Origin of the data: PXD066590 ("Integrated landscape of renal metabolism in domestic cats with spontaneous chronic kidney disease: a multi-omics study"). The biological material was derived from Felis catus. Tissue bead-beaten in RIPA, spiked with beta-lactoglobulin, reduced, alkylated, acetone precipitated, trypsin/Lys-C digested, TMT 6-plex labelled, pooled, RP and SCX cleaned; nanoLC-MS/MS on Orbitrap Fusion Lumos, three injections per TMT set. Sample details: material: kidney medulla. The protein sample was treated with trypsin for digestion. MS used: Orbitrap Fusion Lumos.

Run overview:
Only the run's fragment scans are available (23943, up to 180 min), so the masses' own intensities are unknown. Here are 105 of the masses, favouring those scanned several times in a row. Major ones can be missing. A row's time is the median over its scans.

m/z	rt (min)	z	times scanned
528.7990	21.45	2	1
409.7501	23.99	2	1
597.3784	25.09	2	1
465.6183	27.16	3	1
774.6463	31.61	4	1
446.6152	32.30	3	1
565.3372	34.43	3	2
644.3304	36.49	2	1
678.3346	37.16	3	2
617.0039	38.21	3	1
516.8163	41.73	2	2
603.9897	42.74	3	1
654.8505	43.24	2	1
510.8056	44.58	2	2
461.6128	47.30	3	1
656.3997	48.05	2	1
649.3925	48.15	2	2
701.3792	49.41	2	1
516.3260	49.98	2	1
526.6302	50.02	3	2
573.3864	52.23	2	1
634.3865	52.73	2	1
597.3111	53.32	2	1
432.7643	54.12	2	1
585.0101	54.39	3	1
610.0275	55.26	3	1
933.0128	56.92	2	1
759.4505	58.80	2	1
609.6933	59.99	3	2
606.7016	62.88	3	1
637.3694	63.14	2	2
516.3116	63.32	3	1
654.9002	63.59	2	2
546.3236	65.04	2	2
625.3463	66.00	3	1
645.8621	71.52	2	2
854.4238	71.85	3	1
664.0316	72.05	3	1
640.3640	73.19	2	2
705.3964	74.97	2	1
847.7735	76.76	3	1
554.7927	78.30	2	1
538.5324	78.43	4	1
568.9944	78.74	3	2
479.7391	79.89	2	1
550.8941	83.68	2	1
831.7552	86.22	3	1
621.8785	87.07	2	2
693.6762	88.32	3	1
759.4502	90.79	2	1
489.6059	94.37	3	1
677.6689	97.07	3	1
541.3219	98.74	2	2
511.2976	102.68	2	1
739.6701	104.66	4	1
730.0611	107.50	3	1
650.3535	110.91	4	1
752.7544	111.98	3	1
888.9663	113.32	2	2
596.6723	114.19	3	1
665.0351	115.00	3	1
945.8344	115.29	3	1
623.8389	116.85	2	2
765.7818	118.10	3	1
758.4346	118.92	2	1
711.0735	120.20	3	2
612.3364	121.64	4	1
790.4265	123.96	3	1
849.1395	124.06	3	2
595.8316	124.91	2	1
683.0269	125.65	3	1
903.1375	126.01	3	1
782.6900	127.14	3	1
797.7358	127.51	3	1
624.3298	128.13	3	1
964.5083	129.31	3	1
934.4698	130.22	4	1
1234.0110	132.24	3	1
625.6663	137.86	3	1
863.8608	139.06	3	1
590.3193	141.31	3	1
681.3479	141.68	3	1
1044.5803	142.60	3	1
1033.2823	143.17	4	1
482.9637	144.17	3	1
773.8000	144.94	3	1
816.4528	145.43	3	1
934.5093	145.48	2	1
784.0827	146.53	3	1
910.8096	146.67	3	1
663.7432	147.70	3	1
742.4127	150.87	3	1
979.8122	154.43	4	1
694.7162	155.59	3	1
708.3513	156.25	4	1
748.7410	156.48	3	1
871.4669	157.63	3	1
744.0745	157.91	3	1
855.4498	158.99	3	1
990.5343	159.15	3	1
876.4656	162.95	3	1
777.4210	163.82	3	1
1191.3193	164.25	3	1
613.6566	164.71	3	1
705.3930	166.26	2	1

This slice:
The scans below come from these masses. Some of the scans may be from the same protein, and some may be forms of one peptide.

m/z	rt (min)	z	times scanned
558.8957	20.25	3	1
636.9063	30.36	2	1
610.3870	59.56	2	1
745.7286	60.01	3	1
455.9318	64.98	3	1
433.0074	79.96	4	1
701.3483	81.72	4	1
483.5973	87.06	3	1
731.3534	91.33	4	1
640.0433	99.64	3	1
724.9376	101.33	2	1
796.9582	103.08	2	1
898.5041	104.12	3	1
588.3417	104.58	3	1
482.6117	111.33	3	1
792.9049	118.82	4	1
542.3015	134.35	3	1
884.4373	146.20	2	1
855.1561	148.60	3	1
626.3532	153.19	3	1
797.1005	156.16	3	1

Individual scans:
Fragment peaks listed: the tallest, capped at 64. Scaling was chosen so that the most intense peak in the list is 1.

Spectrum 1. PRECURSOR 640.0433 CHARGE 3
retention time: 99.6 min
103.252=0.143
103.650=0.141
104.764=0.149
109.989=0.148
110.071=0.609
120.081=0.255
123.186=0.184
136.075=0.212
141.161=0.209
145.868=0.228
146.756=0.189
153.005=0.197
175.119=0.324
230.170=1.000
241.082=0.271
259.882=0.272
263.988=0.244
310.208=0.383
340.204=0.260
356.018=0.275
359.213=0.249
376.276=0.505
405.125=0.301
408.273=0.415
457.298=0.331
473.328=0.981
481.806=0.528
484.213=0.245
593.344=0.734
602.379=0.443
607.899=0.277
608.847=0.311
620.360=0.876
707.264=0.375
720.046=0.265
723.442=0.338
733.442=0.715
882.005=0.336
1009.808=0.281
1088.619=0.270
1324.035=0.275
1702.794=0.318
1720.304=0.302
Plausible peptides:
1. [TMT6plex]-NLYLPGLSPDK[TMT6plex]SR (firm, 99%)
Identified fragments: 175.119 (y1), 310.208 (y3^2), 1088.619 (y8), 593.344 (y9^2), 457.298 (b2), 620.360 (b3), 733.442 (b4), 602.379 (y3-17), 136.075 (imm. Y), 230.170 (intact tag)

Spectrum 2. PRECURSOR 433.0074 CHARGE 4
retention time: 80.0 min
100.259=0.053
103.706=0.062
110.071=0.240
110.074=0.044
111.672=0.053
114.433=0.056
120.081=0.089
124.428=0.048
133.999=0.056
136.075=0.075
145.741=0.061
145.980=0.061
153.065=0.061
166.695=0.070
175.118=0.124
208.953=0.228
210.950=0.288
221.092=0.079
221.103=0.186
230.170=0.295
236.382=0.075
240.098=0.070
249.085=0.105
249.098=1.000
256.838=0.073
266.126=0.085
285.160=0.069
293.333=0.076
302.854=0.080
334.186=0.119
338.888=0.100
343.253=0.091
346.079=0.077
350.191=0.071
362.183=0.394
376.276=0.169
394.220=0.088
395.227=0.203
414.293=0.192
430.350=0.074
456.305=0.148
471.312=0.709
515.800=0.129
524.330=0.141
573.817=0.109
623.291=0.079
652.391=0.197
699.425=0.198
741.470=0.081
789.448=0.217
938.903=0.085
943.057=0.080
Plausible peptides:
1. [TMT6plex]-LAGLDAGLHQLHVR (firm, 99%)
Identified fragments: 175.118 (y1), 524.330 (y4), 652.391 (y5), 789.448 (y6), 395.227 (y6^2), 515.800 (y9^2), 343.253 (b1), 414.293 (b2), 471.312 (b3), 699.425 (b5), 394.220 (y3-17), 110.071 (imm. H), 230.170 (intact tag)

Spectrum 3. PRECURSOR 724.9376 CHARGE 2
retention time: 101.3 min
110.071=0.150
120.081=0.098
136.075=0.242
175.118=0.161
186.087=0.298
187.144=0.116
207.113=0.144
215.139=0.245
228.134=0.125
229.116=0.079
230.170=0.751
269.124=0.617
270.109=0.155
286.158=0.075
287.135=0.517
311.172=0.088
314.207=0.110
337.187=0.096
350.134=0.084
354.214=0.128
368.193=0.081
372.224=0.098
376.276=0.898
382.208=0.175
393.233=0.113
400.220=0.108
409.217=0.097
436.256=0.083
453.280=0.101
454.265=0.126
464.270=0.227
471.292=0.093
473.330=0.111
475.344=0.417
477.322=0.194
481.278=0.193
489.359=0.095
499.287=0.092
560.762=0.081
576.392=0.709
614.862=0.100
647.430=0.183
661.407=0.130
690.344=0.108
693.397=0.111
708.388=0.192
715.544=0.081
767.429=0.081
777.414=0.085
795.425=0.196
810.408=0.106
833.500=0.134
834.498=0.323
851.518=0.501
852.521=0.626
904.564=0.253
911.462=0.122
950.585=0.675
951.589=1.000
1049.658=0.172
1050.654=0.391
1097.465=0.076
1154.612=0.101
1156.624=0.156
Plausible peptides:
1. GQTLVVQFTVK[TMT6plex] (firm, 99%)
Identified fragments: 376.276 (y1), 475.344 (y2), 576.392 (y3), 851.518 (y5), 950.585 (y6), 1049.658 (y7), 186.087 (b2), 287.135 (b3), 400.220 (b4), 499.287 (b5), 833.500 (y5-18), 834.498 (y5-17), 269.124 (b3-18), 270.109 (b3-17), 382.208 (b4-18), 481.278 (b5-18), 372.224 (a4), 471.292 (a5), 187.144 (TL-28 internal), 215.139 (TL internal), 228.134 (VQ internal), 314.207 (TLV internal), 120.081 (imm. F), 230.170 (intact tag)

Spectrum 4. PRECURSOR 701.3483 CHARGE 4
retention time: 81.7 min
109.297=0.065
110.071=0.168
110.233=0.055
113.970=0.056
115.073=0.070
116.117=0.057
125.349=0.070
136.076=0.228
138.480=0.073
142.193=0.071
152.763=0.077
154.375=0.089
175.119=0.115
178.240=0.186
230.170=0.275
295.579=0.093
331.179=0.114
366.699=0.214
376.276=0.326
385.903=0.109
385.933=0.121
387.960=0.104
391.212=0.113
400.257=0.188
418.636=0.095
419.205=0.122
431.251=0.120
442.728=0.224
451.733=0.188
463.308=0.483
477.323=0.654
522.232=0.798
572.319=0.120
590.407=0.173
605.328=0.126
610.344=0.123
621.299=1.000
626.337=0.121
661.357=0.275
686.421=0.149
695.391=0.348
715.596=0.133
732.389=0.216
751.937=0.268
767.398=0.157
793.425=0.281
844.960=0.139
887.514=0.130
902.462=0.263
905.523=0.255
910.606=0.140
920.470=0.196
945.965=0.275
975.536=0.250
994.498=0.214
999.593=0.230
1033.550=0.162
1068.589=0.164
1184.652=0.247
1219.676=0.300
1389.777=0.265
Plausible peptides: no confident match
Seems to contain ions of: [TMT6plex]-MATQASTLYSNNITK[TMT6plex] (3+, m/z 701.05): 376.276 (y1), 477.323 (y2), 590.407 (y3), 661.357 (b4), 732.389 (b5), 905.523 (y6), 920.470 (b7), 1033.550 (b8), 1068.589 (y7)

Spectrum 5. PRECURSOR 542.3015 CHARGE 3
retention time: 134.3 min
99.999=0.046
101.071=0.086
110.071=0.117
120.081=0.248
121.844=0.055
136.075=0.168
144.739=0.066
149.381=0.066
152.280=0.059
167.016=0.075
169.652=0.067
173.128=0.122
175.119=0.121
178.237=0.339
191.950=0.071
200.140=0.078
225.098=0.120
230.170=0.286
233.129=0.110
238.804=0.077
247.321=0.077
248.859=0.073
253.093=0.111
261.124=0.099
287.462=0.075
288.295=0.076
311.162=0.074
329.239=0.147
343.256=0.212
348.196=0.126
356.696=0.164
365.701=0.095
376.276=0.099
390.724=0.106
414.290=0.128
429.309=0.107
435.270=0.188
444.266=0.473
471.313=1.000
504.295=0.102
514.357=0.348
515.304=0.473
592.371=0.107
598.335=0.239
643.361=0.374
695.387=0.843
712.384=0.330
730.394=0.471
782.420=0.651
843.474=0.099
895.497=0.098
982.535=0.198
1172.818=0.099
Plausible peptides:
1. [TMT6plex]-VN[Deamidated]AQSLSPYLFR (firm, 99%)
Identified fragments: 175.119 (y1), 435.270 (y3), 598.335 (y4), 695.387 (y5), 348.196 (y5^2), 782.420 (y6), 895.497 (y7), 982.535 (y8), 329.239 (b1), 444.266 (b2), 515.304 (b3), 643.361 (b4), 730.394 (b5), 843.474 (b6), 712.384 (b5-18), 233.129 (PY-28 internal), 261.124 (PY internal), 101.071 (imm. Q), 120.081 (imm. F), 136.075 (imm. Y), 230.170 (intact tag)

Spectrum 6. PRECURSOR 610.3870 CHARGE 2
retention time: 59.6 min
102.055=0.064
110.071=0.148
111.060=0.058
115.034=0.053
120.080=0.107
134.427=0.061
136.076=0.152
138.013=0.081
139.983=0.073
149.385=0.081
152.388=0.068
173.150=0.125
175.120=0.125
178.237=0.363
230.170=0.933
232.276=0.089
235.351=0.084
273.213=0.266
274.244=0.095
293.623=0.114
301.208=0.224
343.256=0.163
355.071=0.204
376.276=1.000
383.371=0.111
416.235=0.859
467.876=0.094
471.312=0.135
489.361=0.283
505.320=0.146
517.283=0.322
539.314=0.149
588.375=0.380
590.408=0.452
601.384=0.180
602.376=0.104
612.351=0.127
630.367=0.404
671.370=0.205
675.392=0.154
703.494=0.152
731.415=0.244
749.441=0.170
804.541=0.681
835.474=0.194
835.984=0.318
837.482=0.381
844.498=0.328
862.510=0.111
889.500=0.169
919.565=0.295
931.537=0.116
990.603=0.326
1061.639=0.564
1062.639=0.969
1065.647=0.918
Plausible peptides:
1. [TMT6plex]-ADTLTLK[TMT6plex] (firm, 99%)
Identified fragments: 376.276 (y1), 489.361 (y2), 590.408 (y3), 703.494 (y4), 804.541 (y5), 919.565 (y6), 301.208 (b1), 416.235 (b2), 517.283 (b3), 630.367 (b4), 731.415 (b5), 844.498 (b6), 612.351 (b4-18), 273.213 (a1), 602.376 (a4), 601.384 (prec-18^2), 230.170 (intact tag)

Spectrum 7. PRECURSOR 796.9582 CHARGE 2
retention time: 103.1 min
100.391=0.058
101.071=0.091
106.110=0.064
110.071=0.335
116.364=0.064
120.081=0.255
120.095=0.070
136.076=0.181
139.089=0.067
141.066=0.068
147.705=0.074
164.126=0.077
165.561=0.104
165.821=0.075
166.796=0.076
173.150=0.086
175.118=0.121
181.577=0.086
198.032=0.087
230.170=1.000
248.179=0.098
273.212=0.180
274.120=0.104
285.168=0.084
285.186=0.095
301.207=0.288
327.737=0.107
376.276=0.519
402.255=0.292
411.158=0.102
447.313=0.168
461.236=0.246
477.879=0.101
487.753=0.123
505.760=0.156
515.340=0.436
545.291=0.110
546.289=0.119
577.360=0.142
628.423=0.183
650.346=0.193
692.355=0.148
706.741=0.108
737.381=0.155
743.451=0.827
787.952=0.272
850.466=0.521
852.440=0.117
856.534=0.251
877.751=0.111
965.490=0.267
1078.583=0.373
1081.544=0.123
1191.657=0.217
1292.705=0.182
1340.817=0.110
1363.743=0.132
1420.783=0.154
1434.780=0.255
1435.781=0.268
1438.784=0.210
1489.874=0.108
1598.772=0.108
Plausible peptides:
1. [TMT6plex]-ATILDLSC[Carbamidomethyl]NK[TMT6plex] (firm, 99%)
Identified fragments: 376.276 (y1), 650.346 (y3), 737.381 (y4), 850.466 (y5), 965.490 (y6), 1078.583 (y7), 1191.657 (y8), 1292.705 (y9), 301.207 (b1), 402.255 (b2), 515.340 (b3), 628.423 (b4), 743.451 (b5), 856.534 (b6), 273.212 (a1), 787.952 (prec-18^2), 230.170 (intact tag)

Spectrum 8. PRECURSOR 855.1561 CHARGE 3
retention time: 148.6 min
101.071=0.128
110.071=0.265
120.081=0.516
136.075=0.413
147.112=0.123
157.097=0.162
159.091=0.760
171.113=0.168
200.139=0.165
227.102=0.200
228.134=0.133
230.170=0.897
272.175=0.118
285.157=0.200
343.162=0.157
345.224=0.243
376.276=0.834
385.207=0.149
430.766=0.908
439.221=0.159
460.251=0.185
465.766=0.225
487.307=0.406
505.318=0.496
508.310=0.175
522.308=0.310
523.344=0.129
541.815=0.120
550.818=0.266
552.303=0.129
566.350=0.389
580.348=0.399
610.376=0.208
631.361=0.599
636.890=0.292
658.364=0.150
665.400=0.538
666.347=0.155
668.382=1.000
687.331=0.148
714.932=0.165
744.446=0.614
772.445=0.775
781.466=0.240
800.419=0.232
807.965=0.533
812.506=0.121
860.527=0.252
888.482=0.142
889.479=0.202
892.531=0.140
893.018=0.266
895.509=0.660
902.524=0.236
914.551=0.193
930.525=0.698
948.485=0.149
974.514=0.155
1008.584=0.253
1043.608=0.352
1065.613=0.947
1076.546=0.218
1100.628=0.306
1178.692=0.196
Plausible peptides:
1. K[TMT6plex]GTDLWLGVDALGLNIYEK[TMT6plex] (firm, 99%)
Identified fragments: 376.276 (y1), 505.318 (y2), 668.382 (y3), 781.466 (y4), 895.509 (y5), 1008.584 (y6), 1065.613 (y7), 1178.692 (y8), 631.361 (b4), 744.446 (b5), 930.525 (b6), 465.766 (b6^2), 1043.608 (b7), 522.308 (b7^2), 1100.628 (b8), 550.818 (b8^2), 487.307 (y2-18), 541.815 (b8-18^2), 902.524 (a6), 157.097 (GV internal), 171.113 (LG internal), 200.139 (LN-28 internal), 228.134 (LN internal), 285.157 (GLN internal), 343.162 (GVDA internal), 385.207 (LGVD internal), 136.075 (imm. Y), 159.091 (imm. W), 230.170 (intact tag)

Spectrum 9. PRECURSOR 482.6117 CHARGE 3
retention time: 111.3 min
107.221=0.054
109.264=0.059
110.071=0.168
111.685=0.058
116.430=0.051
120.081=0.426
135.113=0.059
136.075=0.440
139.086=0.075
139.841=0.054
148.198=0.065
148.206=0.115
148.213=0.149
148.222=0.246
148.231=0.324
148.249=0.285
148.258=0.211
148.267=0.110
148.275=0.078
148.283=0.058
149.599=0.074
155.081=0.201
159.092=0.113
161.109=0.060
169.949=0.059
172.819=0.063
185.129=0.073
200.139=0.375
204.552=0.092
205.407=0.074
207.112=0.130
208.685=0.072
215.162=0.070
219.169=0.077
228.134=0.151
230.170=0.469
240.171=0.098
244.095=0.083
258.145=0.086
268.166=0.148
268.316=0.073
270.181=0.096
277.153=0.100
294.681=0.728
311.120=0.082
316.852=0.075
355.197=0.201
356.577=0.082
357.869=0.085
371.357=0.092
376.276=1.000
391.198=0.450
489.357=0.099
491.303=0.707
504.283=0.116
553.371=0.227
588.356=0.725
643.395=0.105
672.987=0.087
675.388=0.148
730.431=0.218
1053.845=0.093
Plausible peptides:
1. NLYLPGLSPDK[TMT6plex] (firm, 99%)
Identified fragments: 376.276 (y1), 491.303 (y2), 588.356 (y3), 294.681 (y3^2), 675.388 (y4), 228.134 (b2), 391.198 (b3), 504.283 (b4), 200.139 (a2), 155.081 (PG internal), 258.145 (GLS internal), 268.166 (LPG internal), 277.153 (LY internal), 355.197 (PGLS internal), 136.075 (imm. Y), 230.170 (intact tag)

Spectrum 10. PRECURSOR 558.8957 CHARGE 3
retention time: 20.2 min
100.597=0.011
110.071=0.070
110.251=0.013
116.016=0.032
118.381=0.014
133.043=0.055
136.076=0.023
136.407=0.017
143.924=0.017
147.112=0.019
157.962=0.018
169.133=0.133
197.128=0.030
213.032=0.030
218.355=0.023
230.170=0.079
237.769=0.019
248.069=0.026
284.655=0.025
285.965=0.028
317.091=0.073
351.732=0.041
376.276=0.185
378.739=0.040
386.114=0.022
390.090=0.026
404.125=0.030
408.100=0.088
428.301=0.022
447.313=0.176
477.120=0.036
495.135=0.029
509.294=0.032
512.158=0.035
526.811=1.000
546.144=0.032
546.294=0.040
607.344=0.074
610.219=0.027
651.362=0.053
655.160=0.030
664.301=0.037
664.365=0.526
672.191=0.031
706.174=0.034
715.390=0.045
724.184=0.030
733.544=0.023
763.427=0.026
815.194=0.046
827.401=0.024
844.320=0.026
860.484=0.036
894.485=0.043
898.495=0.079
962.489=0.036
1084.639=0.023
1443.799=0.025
Plausible peptides:
1. SC[Carbamidomethyl]C[Carbamidomethyl]SC[Carbamidomethyl]C[Carbamidomethyl]PVGC[Carbamidomethyl]AK[TMT6plex] (firm, 99%)
Identified fragments: 376.276 (y1), 447.313 (y2), 607.344 (y3), 664.365 (y4), 763.427 (y5), 860.484 (y6), 248.069 (b2), 408.100 (b3), 495.135 (b4), 655.160 (b5), 815.194 (b6), 390.090 (b3-18), 477.120 (b4-18), 133.043 (imm. C(cam)), 230.170 (intact tag)

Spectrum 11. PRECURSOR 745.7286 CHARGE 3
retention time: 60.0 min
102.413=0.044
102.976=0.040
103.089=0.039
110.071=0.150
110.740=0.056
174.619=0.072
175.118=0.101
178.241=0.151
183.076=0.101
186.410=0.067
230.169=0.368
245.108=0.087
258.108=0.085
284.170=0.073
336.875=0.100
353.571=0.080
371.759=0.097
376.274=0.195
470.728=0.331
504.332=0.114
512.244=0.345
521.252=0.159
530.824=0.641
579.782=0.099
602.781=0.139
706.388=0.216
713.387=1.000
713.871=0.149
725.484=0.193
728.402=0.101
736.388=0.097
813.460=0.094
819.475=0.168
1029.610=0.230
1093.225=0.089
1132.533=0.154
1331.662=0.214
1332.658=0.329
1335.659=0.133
Plausible peptides: unidentified

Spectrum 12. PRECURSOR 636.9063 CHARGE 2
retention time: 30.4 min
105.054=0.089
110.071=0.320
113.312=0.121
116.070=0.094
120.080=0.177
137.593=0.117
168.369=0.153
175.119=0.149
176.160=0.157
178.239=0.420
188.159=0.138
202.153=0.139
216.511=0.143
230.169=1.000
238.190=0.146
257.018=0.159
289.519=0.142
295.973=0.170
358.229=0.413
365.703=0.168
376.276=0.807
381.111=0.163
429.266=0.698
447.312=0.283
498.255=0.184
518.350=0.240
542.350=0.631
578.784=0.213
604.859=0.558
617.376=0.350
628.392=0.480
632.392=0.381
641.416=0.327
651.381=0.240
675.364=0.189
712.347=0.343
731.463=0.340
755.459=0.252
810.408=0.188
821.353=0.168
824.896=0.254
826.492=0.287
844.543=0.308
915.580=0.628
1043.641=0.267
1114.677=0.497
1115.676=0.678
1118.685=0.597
Plausible peptides:
1. [TMT6plex]-QAIVNAAK[TMT6plex] (firm, 99%)
Identified fragments: 376.276 (y1), 447.312 (y2), 518.350 (y3), 632.392 (y4), 731.463 (y5), 844.543 (y6), 915.580 (y7), 358.229 (b1), 429.266 (b2), 542.350 (b3), 641.416 (b4), 755.459 (b5), 826.492 (b6), 628.392 (prec-17^2), 230.169 (intact tag)

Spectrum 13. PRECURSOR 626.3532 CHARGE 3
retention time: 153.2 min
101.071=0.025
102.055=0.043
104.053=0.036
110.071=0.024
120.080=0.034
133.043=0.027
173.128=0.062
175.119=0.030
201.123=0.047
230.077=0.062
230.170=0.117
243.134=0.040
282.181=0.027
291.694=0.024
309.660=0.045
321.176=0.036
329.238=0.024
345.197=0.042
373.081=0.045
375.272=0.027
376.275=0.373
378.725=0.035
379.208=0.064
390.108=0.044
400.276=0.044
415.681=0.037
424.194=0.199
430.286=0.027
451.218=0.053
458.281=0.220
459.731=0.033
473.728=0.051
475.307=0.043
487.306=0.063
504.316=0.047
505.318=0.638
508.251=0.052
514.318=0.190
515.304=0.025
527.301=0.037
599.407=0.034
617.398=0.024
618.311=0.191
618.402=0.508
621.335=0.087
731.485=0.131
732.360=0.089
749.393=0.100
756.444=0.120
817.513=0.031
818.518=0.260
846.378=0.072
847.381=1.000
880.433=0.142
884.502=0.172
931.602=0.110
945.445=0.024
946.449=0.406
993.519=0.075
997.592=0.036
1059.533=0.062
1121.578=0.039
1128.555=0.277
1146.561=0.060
Plausible peptides:
1. [TMT6plex]-DIC[Carbamidomethyl]NDVLSLLEK[TMT6plex] (firm, 99%)
Identified fragments: 376.275 (y1), 505.318 (y2), 618.402 (y3), 731.485 (y4), 818.518 (y5), 931.602 (y6), 345.197 (b1), 458.281 (b2), 618.311 (b3), 732.360 (b4), 847.381 (b5), 946.449 (b6), 1059.533 (b7), 1146.561 (b8), 487.306 (y2-18), 1128.555 (b8-18), 430.286 (a2), 173.128 (LS-28 internal), 201.123 (LS internal), 230.077 (ND internal), 243.134 (LE internal), 390.108 (C[Carbamidomethyl]ND internal), 102.055 (imm. E), 133.043 (imm. C(cam)), 230.170 (intact tag)

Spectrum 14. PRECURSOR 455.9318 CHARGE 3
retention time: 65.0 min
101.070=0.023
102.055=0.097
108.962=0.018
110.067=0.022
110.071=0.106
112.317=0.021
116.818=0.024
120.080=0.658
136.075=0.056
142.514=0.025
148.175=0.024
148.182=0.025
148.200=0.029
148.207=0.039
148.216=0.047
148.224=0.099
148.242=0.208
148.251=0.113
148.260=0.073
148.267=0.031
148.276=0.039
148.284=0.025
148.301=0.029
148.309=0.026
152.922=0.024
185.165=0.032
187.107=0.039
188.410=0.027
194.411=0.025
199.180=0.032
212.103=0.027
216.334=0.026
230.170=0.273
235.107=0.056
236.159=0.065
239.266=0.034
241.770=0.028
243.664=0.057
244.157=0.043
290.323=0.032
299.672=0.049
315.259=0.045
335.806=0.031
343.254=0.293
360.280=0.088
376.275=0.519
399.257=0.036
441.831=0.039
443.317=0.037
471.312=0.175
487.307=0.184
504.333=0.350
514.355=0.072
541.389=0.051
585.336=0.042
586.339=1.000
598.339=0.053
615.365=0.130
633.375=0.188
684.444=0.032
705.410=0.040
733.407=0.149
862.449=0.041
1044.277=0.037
Plausible peptides:
1. [TMT6plex]-LQDFEQK[TMT6plex] (firm, 99%)
Identified fragments: 376.275 (y1), 504.333 (y2), 633.375 (y3), 343.254 (b1), 471.312 (b2), 586.339 (b3), 733.407 (b4), 862.449 (b5), 487.307 (y2-17), 244.157 (y2-17^2), 615.365 (y3-18), 315.259 (a1), 443.317 (a2), 705.410 (a4), 101.070 (imm. Q), 102.055 (imm. E), 120.080 (imm. F), 230.170 (intact tag)

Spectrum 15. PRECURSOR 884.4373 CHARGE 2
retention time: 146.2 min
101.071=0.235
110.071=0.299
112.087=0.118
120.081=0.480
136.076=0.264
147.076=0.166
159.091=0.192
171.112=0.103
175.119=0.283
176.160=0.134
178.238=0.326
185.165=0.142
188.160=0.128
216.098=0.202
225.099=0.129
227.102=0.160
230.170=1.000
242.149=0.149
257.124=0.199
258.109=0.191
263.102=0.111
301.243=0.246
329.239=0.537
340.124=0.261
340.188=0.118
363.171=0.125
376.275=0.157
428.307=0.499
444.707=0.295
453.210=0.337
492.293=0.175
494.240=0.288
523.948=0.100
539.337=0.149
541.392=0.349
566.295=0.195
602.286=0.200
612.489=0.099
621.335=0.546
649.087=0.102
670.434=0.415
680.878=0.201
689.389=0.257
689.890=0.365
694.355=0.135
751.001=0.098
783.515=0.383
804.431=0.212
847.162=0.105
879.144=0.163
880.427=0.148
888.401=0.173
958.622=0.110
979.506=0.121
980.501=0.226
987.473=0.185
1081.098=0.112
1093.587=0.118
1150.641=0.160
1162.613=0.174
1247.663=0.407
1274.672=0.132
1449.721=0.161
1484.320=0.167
Plausible peptides:
1. SHDILQWVLQADSQQ (firm, 99%)
Identified fragments: 147.076 (y1), 225.099 (b2), 340.124 (b3), 453.210 (b4), 566.295 (b5), 694.355 (b6), 880.427 (b7), 979.506 (b8), 257.124 (y2-18), 258.109 (y2-17), 1274.672 (b11-17), 101.071 (imm. Q), 110.071 (imm. H), 159.091 (imm. W)

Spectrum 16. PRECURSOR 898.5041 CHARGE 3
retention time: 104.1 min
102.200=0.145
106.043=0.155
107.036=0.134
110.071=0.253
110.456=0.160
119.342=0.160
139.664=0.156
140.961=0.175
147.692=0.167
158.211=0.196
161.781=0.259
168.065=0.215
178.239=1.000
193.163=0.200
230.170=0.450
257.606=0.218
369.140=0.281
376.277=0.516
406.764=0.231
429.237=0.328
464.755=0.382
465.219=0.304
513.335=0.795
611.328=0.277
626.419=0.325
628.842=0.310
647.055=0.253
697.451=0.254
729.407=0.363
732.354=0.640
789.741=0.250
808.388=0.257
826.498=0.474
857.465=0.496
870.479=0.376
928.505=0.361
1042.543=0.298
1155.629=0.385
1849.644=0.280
Plausible peptides:
1. [TMT6plex]-TQQAAQANITLQEQIEAIHK[TMT6plex] (firm, 99%)
Identified fragments: 376.277 (y1), 513.335 (y2), 626.419 (y3), 697.451 (y4), 826.498 (y5), 729.407 (b5), 857.465 (b6), 928.505 (b7), 1042.543 (b8), 1155.629 (b9), 110.071 (imm. H), 230.170 (intact tag)

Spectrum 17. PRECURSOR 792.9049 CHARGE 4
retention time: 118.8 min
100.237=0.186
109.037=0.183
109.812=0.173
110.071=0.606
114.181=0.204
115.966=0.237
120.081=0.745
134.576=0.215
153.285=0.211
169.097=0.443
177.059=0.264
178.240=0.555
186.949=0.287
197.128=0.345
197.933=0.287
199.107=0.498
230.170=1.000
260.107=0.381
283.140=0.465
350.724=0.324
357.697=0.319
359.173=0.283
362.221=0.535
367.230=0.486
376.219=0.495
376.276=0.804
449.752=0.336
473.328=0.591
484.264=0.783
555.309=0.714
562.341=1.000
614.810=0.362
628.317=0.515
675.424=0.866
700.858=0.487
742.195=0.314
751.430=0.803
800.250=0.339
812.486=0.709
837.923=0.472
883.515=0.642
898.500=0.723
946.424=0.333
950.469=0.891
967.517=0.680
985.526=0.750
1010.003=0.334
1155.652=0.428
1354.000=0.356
Plausible peptides:
1. [TMT6plex]-HTSPVFSPANPESSVEDC[Carbamidomethyl]LAHLGEK[TMT6plex] with an M+2 precursor (firm, 99%)
Identified fragments: 376.276 (y1), 562.341 (y3), 675.424 (y4), 812.486 (y5), 883.515 (y6), 700.858 (y10^2), 950.469 (y15^2), 367.230 (b1), 555.309 (b3), 751.430 (b5), 376.219 (b5^2), 898.500 (b6), 449.752 (b6^2), 985.526 (b7), 967.517 (b7-18), 484.264 (b7-18^2), 169.097 (PA internal), 197.128 (PV internal), 283.140 (PAN internal), 110.071 (imm. H), 120.081 (imm. F), 230.170 (intact tag)

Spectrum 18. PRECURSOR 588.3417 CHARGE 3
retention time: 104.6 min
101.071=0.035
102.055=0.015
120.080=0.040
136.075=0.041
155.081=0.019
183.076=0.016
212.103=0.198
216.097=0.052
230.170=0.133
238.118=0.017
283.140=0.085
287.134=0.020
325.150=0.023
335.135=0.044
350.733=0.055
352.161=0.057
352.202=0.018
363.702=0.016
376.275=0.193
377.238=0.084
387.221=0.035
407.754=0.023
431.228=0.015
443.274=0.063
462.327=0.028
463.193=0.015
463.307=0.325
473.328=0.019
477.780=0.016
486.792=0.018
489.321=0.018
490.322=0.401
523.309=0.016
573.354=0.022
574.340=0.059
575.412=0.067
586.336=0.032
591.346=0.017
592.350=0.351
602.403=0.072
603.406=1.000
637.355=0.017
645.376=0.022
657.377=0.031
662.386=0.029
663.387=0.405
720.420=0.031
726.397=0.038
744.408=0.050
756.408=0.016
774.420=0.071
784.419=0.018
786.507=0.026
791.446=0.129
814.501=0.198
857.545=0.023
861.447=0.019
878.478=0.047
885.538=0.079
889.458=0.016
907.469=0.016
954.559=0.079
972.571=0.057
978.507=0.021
Plausible peptides:
1. [TMT6plex]-FLIPNASQAESK[TMT6plex] (firm, 99%)
Identified fragments: 376.275 (y1), 463.307 (y2), 592.350 (y3), 663.387 (y4), 791.446 (y5), 878.478 (y6), 637.355 (y10^2), 377.238 (b1), 490.322 (b2), 603.406 (b3), 814.501 (b5), 885.538 (b6), 972.571 (b7), 574.340 (y3-18), 645.376 (y4-18), 774.420 (y5-17), 387.221 (y5-18^2), 861.447 (y6-17), 431.228 (y6-17^2), 954.559 (b7-18), 462.327 (a2), 575.412 (a3), 786.507 (a5), 857.545 (a6), 212.103 (PN internal), 216.097 (SQ internal), 283.140 (PNA internal), 287.134 (ASQ internal), 101.071 (imm. Q), 102.055 (imm. E), 120.080 (imm. F), 230.170 (intact tag)

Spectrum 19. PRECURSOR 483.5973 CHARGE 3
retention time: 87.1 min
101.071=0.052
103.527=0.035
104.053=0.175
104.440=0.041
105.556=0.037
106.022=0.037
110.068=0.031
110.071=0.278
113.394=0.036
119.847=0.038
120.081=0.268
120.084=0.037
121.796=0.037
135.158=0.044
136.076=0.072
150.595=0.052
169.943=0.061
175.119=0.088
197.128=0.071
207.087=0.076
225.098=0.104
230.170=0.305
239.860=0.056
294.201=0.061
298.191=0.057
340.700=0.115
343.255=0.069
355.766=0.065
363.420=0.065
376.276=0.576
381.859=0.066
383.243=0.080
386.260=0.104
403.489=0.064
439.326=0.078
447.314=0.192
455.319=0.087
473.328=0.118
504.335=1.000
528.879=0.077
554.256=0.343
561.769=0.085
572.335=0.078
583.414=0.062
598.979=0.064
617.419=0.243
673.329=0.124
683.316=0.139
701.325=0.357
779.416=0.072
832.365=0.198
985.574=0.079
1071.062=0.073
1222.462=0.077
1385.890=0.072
Plausible peptides:
1. HSTLDFMLGAK[TMT6plex] (firm, 99%)
Identified fragments: 376.276 (y1), 447.314 (y2), 504.335 (y3), 617.419 (y4), 225.098 (b2), 554.256 (b5), 701.325 (b6), 832.365 (b7), 207.087 (b2-18), 683.316 (b6-18), 673.329 (a6), 104.053 (imm. M), 110.071 (imm. H), 120.081 (imm. F), 230.170 (intact tag)

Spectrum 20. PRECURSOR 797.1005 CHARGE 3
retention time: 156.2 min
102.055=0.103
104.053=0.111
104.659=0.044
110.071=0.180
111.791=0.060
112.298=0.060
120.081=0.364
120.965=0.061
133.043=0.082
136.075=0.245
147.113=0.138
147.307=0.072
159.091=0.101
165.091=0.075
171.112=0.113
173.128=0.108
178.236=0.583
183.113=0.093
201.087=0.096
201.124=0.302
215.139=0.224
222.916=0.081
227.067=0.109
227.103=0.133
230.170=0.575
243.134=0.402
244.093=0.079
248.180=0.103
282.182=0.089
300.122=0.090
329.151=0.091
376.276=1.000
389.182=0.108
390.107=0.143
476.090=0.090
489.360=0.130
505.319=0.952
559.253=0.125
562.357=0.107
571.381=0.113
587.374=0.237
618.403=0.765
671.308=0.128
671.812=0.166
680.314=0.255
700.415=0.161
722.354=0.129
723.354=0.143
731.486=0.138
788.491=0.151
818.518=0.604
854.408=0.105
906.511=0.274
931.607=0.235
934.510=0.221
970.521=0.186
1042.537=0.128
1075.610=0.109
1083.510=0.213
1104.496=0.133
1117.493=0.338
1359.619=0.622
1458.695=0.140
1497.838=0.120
Compared with scan 13, the neutral mass is about 512.24 Da heavier. The peaks in common include scan 13's y1, y2, y3, y4, y5 and y6. Shifted by that mass: scan 13's b2 to 970.521 (b8 here), b5 to 1359.619 (b11 here), b6 to 1458.695 (b12 here).
Plausible peptides:
1. IETELRDIC[Carbamidomethyl]NDVLSLLEK[TMT6plex] (firm, 99%)
Identified fragments: 376.276 (y1), 505.319 (y2), 618.403 (y3), 731.486 (y4), 818.518 (y5), 931.607 (y6), 243.134 (b2), 970.521 (b8), 1359.619 (b11), 680.314 (b11^2), 1458.695 (b12), 671.308 (b11-18^2), 215.139 (a2), 173.128 (LS-28 internal), 183.113 (LS-18 internal), 201.124 (LS internal), 390.107 (C[Carbamidomethyl]ND internal), 102.055 (imm. E), 133.043 (imm. C(cam)), 230.170 (intact tag), 671.812 (b11-18^2+i)

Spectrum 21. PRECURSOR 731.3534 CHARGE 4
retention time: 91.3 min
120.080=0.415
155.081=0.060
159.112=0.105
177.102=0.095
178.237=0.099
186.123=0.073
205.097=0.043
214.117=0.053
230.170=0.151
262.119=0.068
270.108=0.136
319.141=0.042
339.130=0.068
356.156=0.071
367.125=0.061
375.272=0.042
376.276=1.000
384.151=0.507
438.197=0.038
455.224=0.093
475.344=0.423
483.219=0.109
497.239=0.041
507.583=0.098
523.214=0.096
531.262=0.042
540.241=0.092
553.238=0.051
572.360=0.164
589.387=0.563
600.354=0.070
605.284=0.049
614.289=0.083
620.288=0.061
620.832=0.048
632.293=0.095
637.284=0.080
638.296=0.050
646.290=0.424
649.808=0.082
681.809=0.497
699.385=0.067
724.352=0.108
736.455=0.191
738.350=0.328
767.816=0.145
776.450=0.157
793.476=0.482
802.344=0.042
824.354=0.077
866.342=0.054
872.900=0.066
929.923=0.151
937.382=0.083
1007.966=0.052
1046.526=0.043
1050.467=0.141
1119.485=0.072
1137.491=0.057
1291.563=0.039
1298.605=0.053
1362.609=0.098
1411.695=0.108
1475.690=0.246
Plausible peptides:
1. LM[Oxidation]YEHNLQRTAC[Carbamidomethyl]NMTYGSFGGVK[TMT6plex] (tentative, 55%)
2. LMYEHNLQRTAC[Carbamidomethyl]NM[Oxidation]TYGSFGGVK[TMT6plex] (speculative, 30%)
Same sequence; the site is what is uncertain.
Identified fragments for the first candidate: 376.276 (y1), 475.344 (y2), 589.387 (y4), 736.455 (y5), 1050.467 (b17^2), 572.360 (y4-17), 214.117 (GGV internal), 262.119 (FGG internal), 120.080 (imm. F), 230.170 (intact tag)

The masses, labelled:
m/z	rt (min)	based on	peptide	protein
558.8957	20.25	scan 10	SC[Carbamidomethyl]C[Carbamidomethyl]SC[Carbamidomethyl]C[Carbamidomethyl]PVGC[Carbamidomethyl]AK[TMT6plex]	Metallothionein (A0ABI7W1D2)
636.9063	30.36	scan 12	[TMT6plex]-QAIVNAAK[TMT6plex]	CPNE3
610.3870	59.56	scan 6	[TMT6plex]-ADTLTLK[TMT6plex]	SEPTIN2
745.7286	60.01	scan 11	unknown	-
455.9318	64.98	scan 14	[TMT6plex]-LQDFEQK[TMT6plex]	EZR
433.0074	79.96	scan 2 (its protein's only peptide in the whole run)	[TMT6plex]-LAGLDAGLHQLHVR	CLEC11A (rests on one peptide)
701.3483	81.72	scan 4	unknown	-
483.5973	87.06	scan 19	HSTLDFMLGAK[TMT6plex]	SMS
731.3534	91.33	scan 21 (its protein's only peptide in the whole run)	LM[Oxidation]YEHNLQRTAC[Carbamidomethyl]NMTYGSFGGVK[TMT6plex] (site uncertain)	BBS9 (rests on one peptide)
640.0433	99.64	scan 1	[TMT6plex]-NLYLPGLSPDK[TMT6plex]SR	SPP2
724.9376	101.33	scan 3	GQTLVVQFTVK[TMT6plex]	CALR
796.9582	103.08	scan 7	[TMT6plex]-ATILDLSC[Carbamidomethyl]NK[TMT6plex]	LRRC59
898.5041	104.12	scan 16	[TMT6plex]-TQQAAQANITLQEQIEAIHK[TMT6plex]	SF3A1
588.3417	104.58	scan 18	[TMT6plex]-FLIPNASQAESK[TMT6plex]	YWHAZ
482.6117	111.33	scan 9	NLYLPGLSPDK[TMT6plex]	SPP2
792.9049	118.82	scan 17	[TMT6plex]-HTSPVFSPANPESSVEDC[Carbamidomethyl]LAHLGEK[TMT6plex] with an M+2 precursor	BCL2L13
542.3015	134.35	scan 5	[TMT6plex]-VN[Deamidated]AQSLSPYLFR	SPP2
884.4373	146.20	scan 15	SHDILQWVLQADSQQ	LRRC59
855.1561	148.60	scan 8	K[TMT6plex]GTDLWLGVDALGLNIYEK[TMT6plex]	EZR
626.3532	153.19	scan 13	[TMT6plex]-DIC[Carbamidomethyl]NDVLSLLEK[TMT6plex]	YWHAZ
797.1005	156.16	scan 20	IETELRDIC[Carbamidomethyl]NDVLSLLEK[TMT6plex]	YWHAZ

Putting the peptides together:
- Scans 1, 5 and 9: 3 peptides of Secreted phosphoprotein 24 (SPP2, A0ABI8A913). These scans cover residues 85-96 and 195-207 of its 243 residues.
- Scans 7 and 15: 2 peptides of Leucine rich repeat containing 59 (LRRC59, A0ABI8ADK7). These scans cover residues 41-50 and 292-306 of its 306 residues.
- Scans 8 and 14: 2 peptides of FERM domain-containing protein (EZR, A0ABI7YBG6). These scans cover residues 212-230 and 351-357 of its 603 residues.
- Scans 13, 18 and 20: 3 peptides of 14-3-3 domain-containing protein (YWHAZ, A0ABI7YZZ8). These scans cover residues 86-115 of its 247 residues.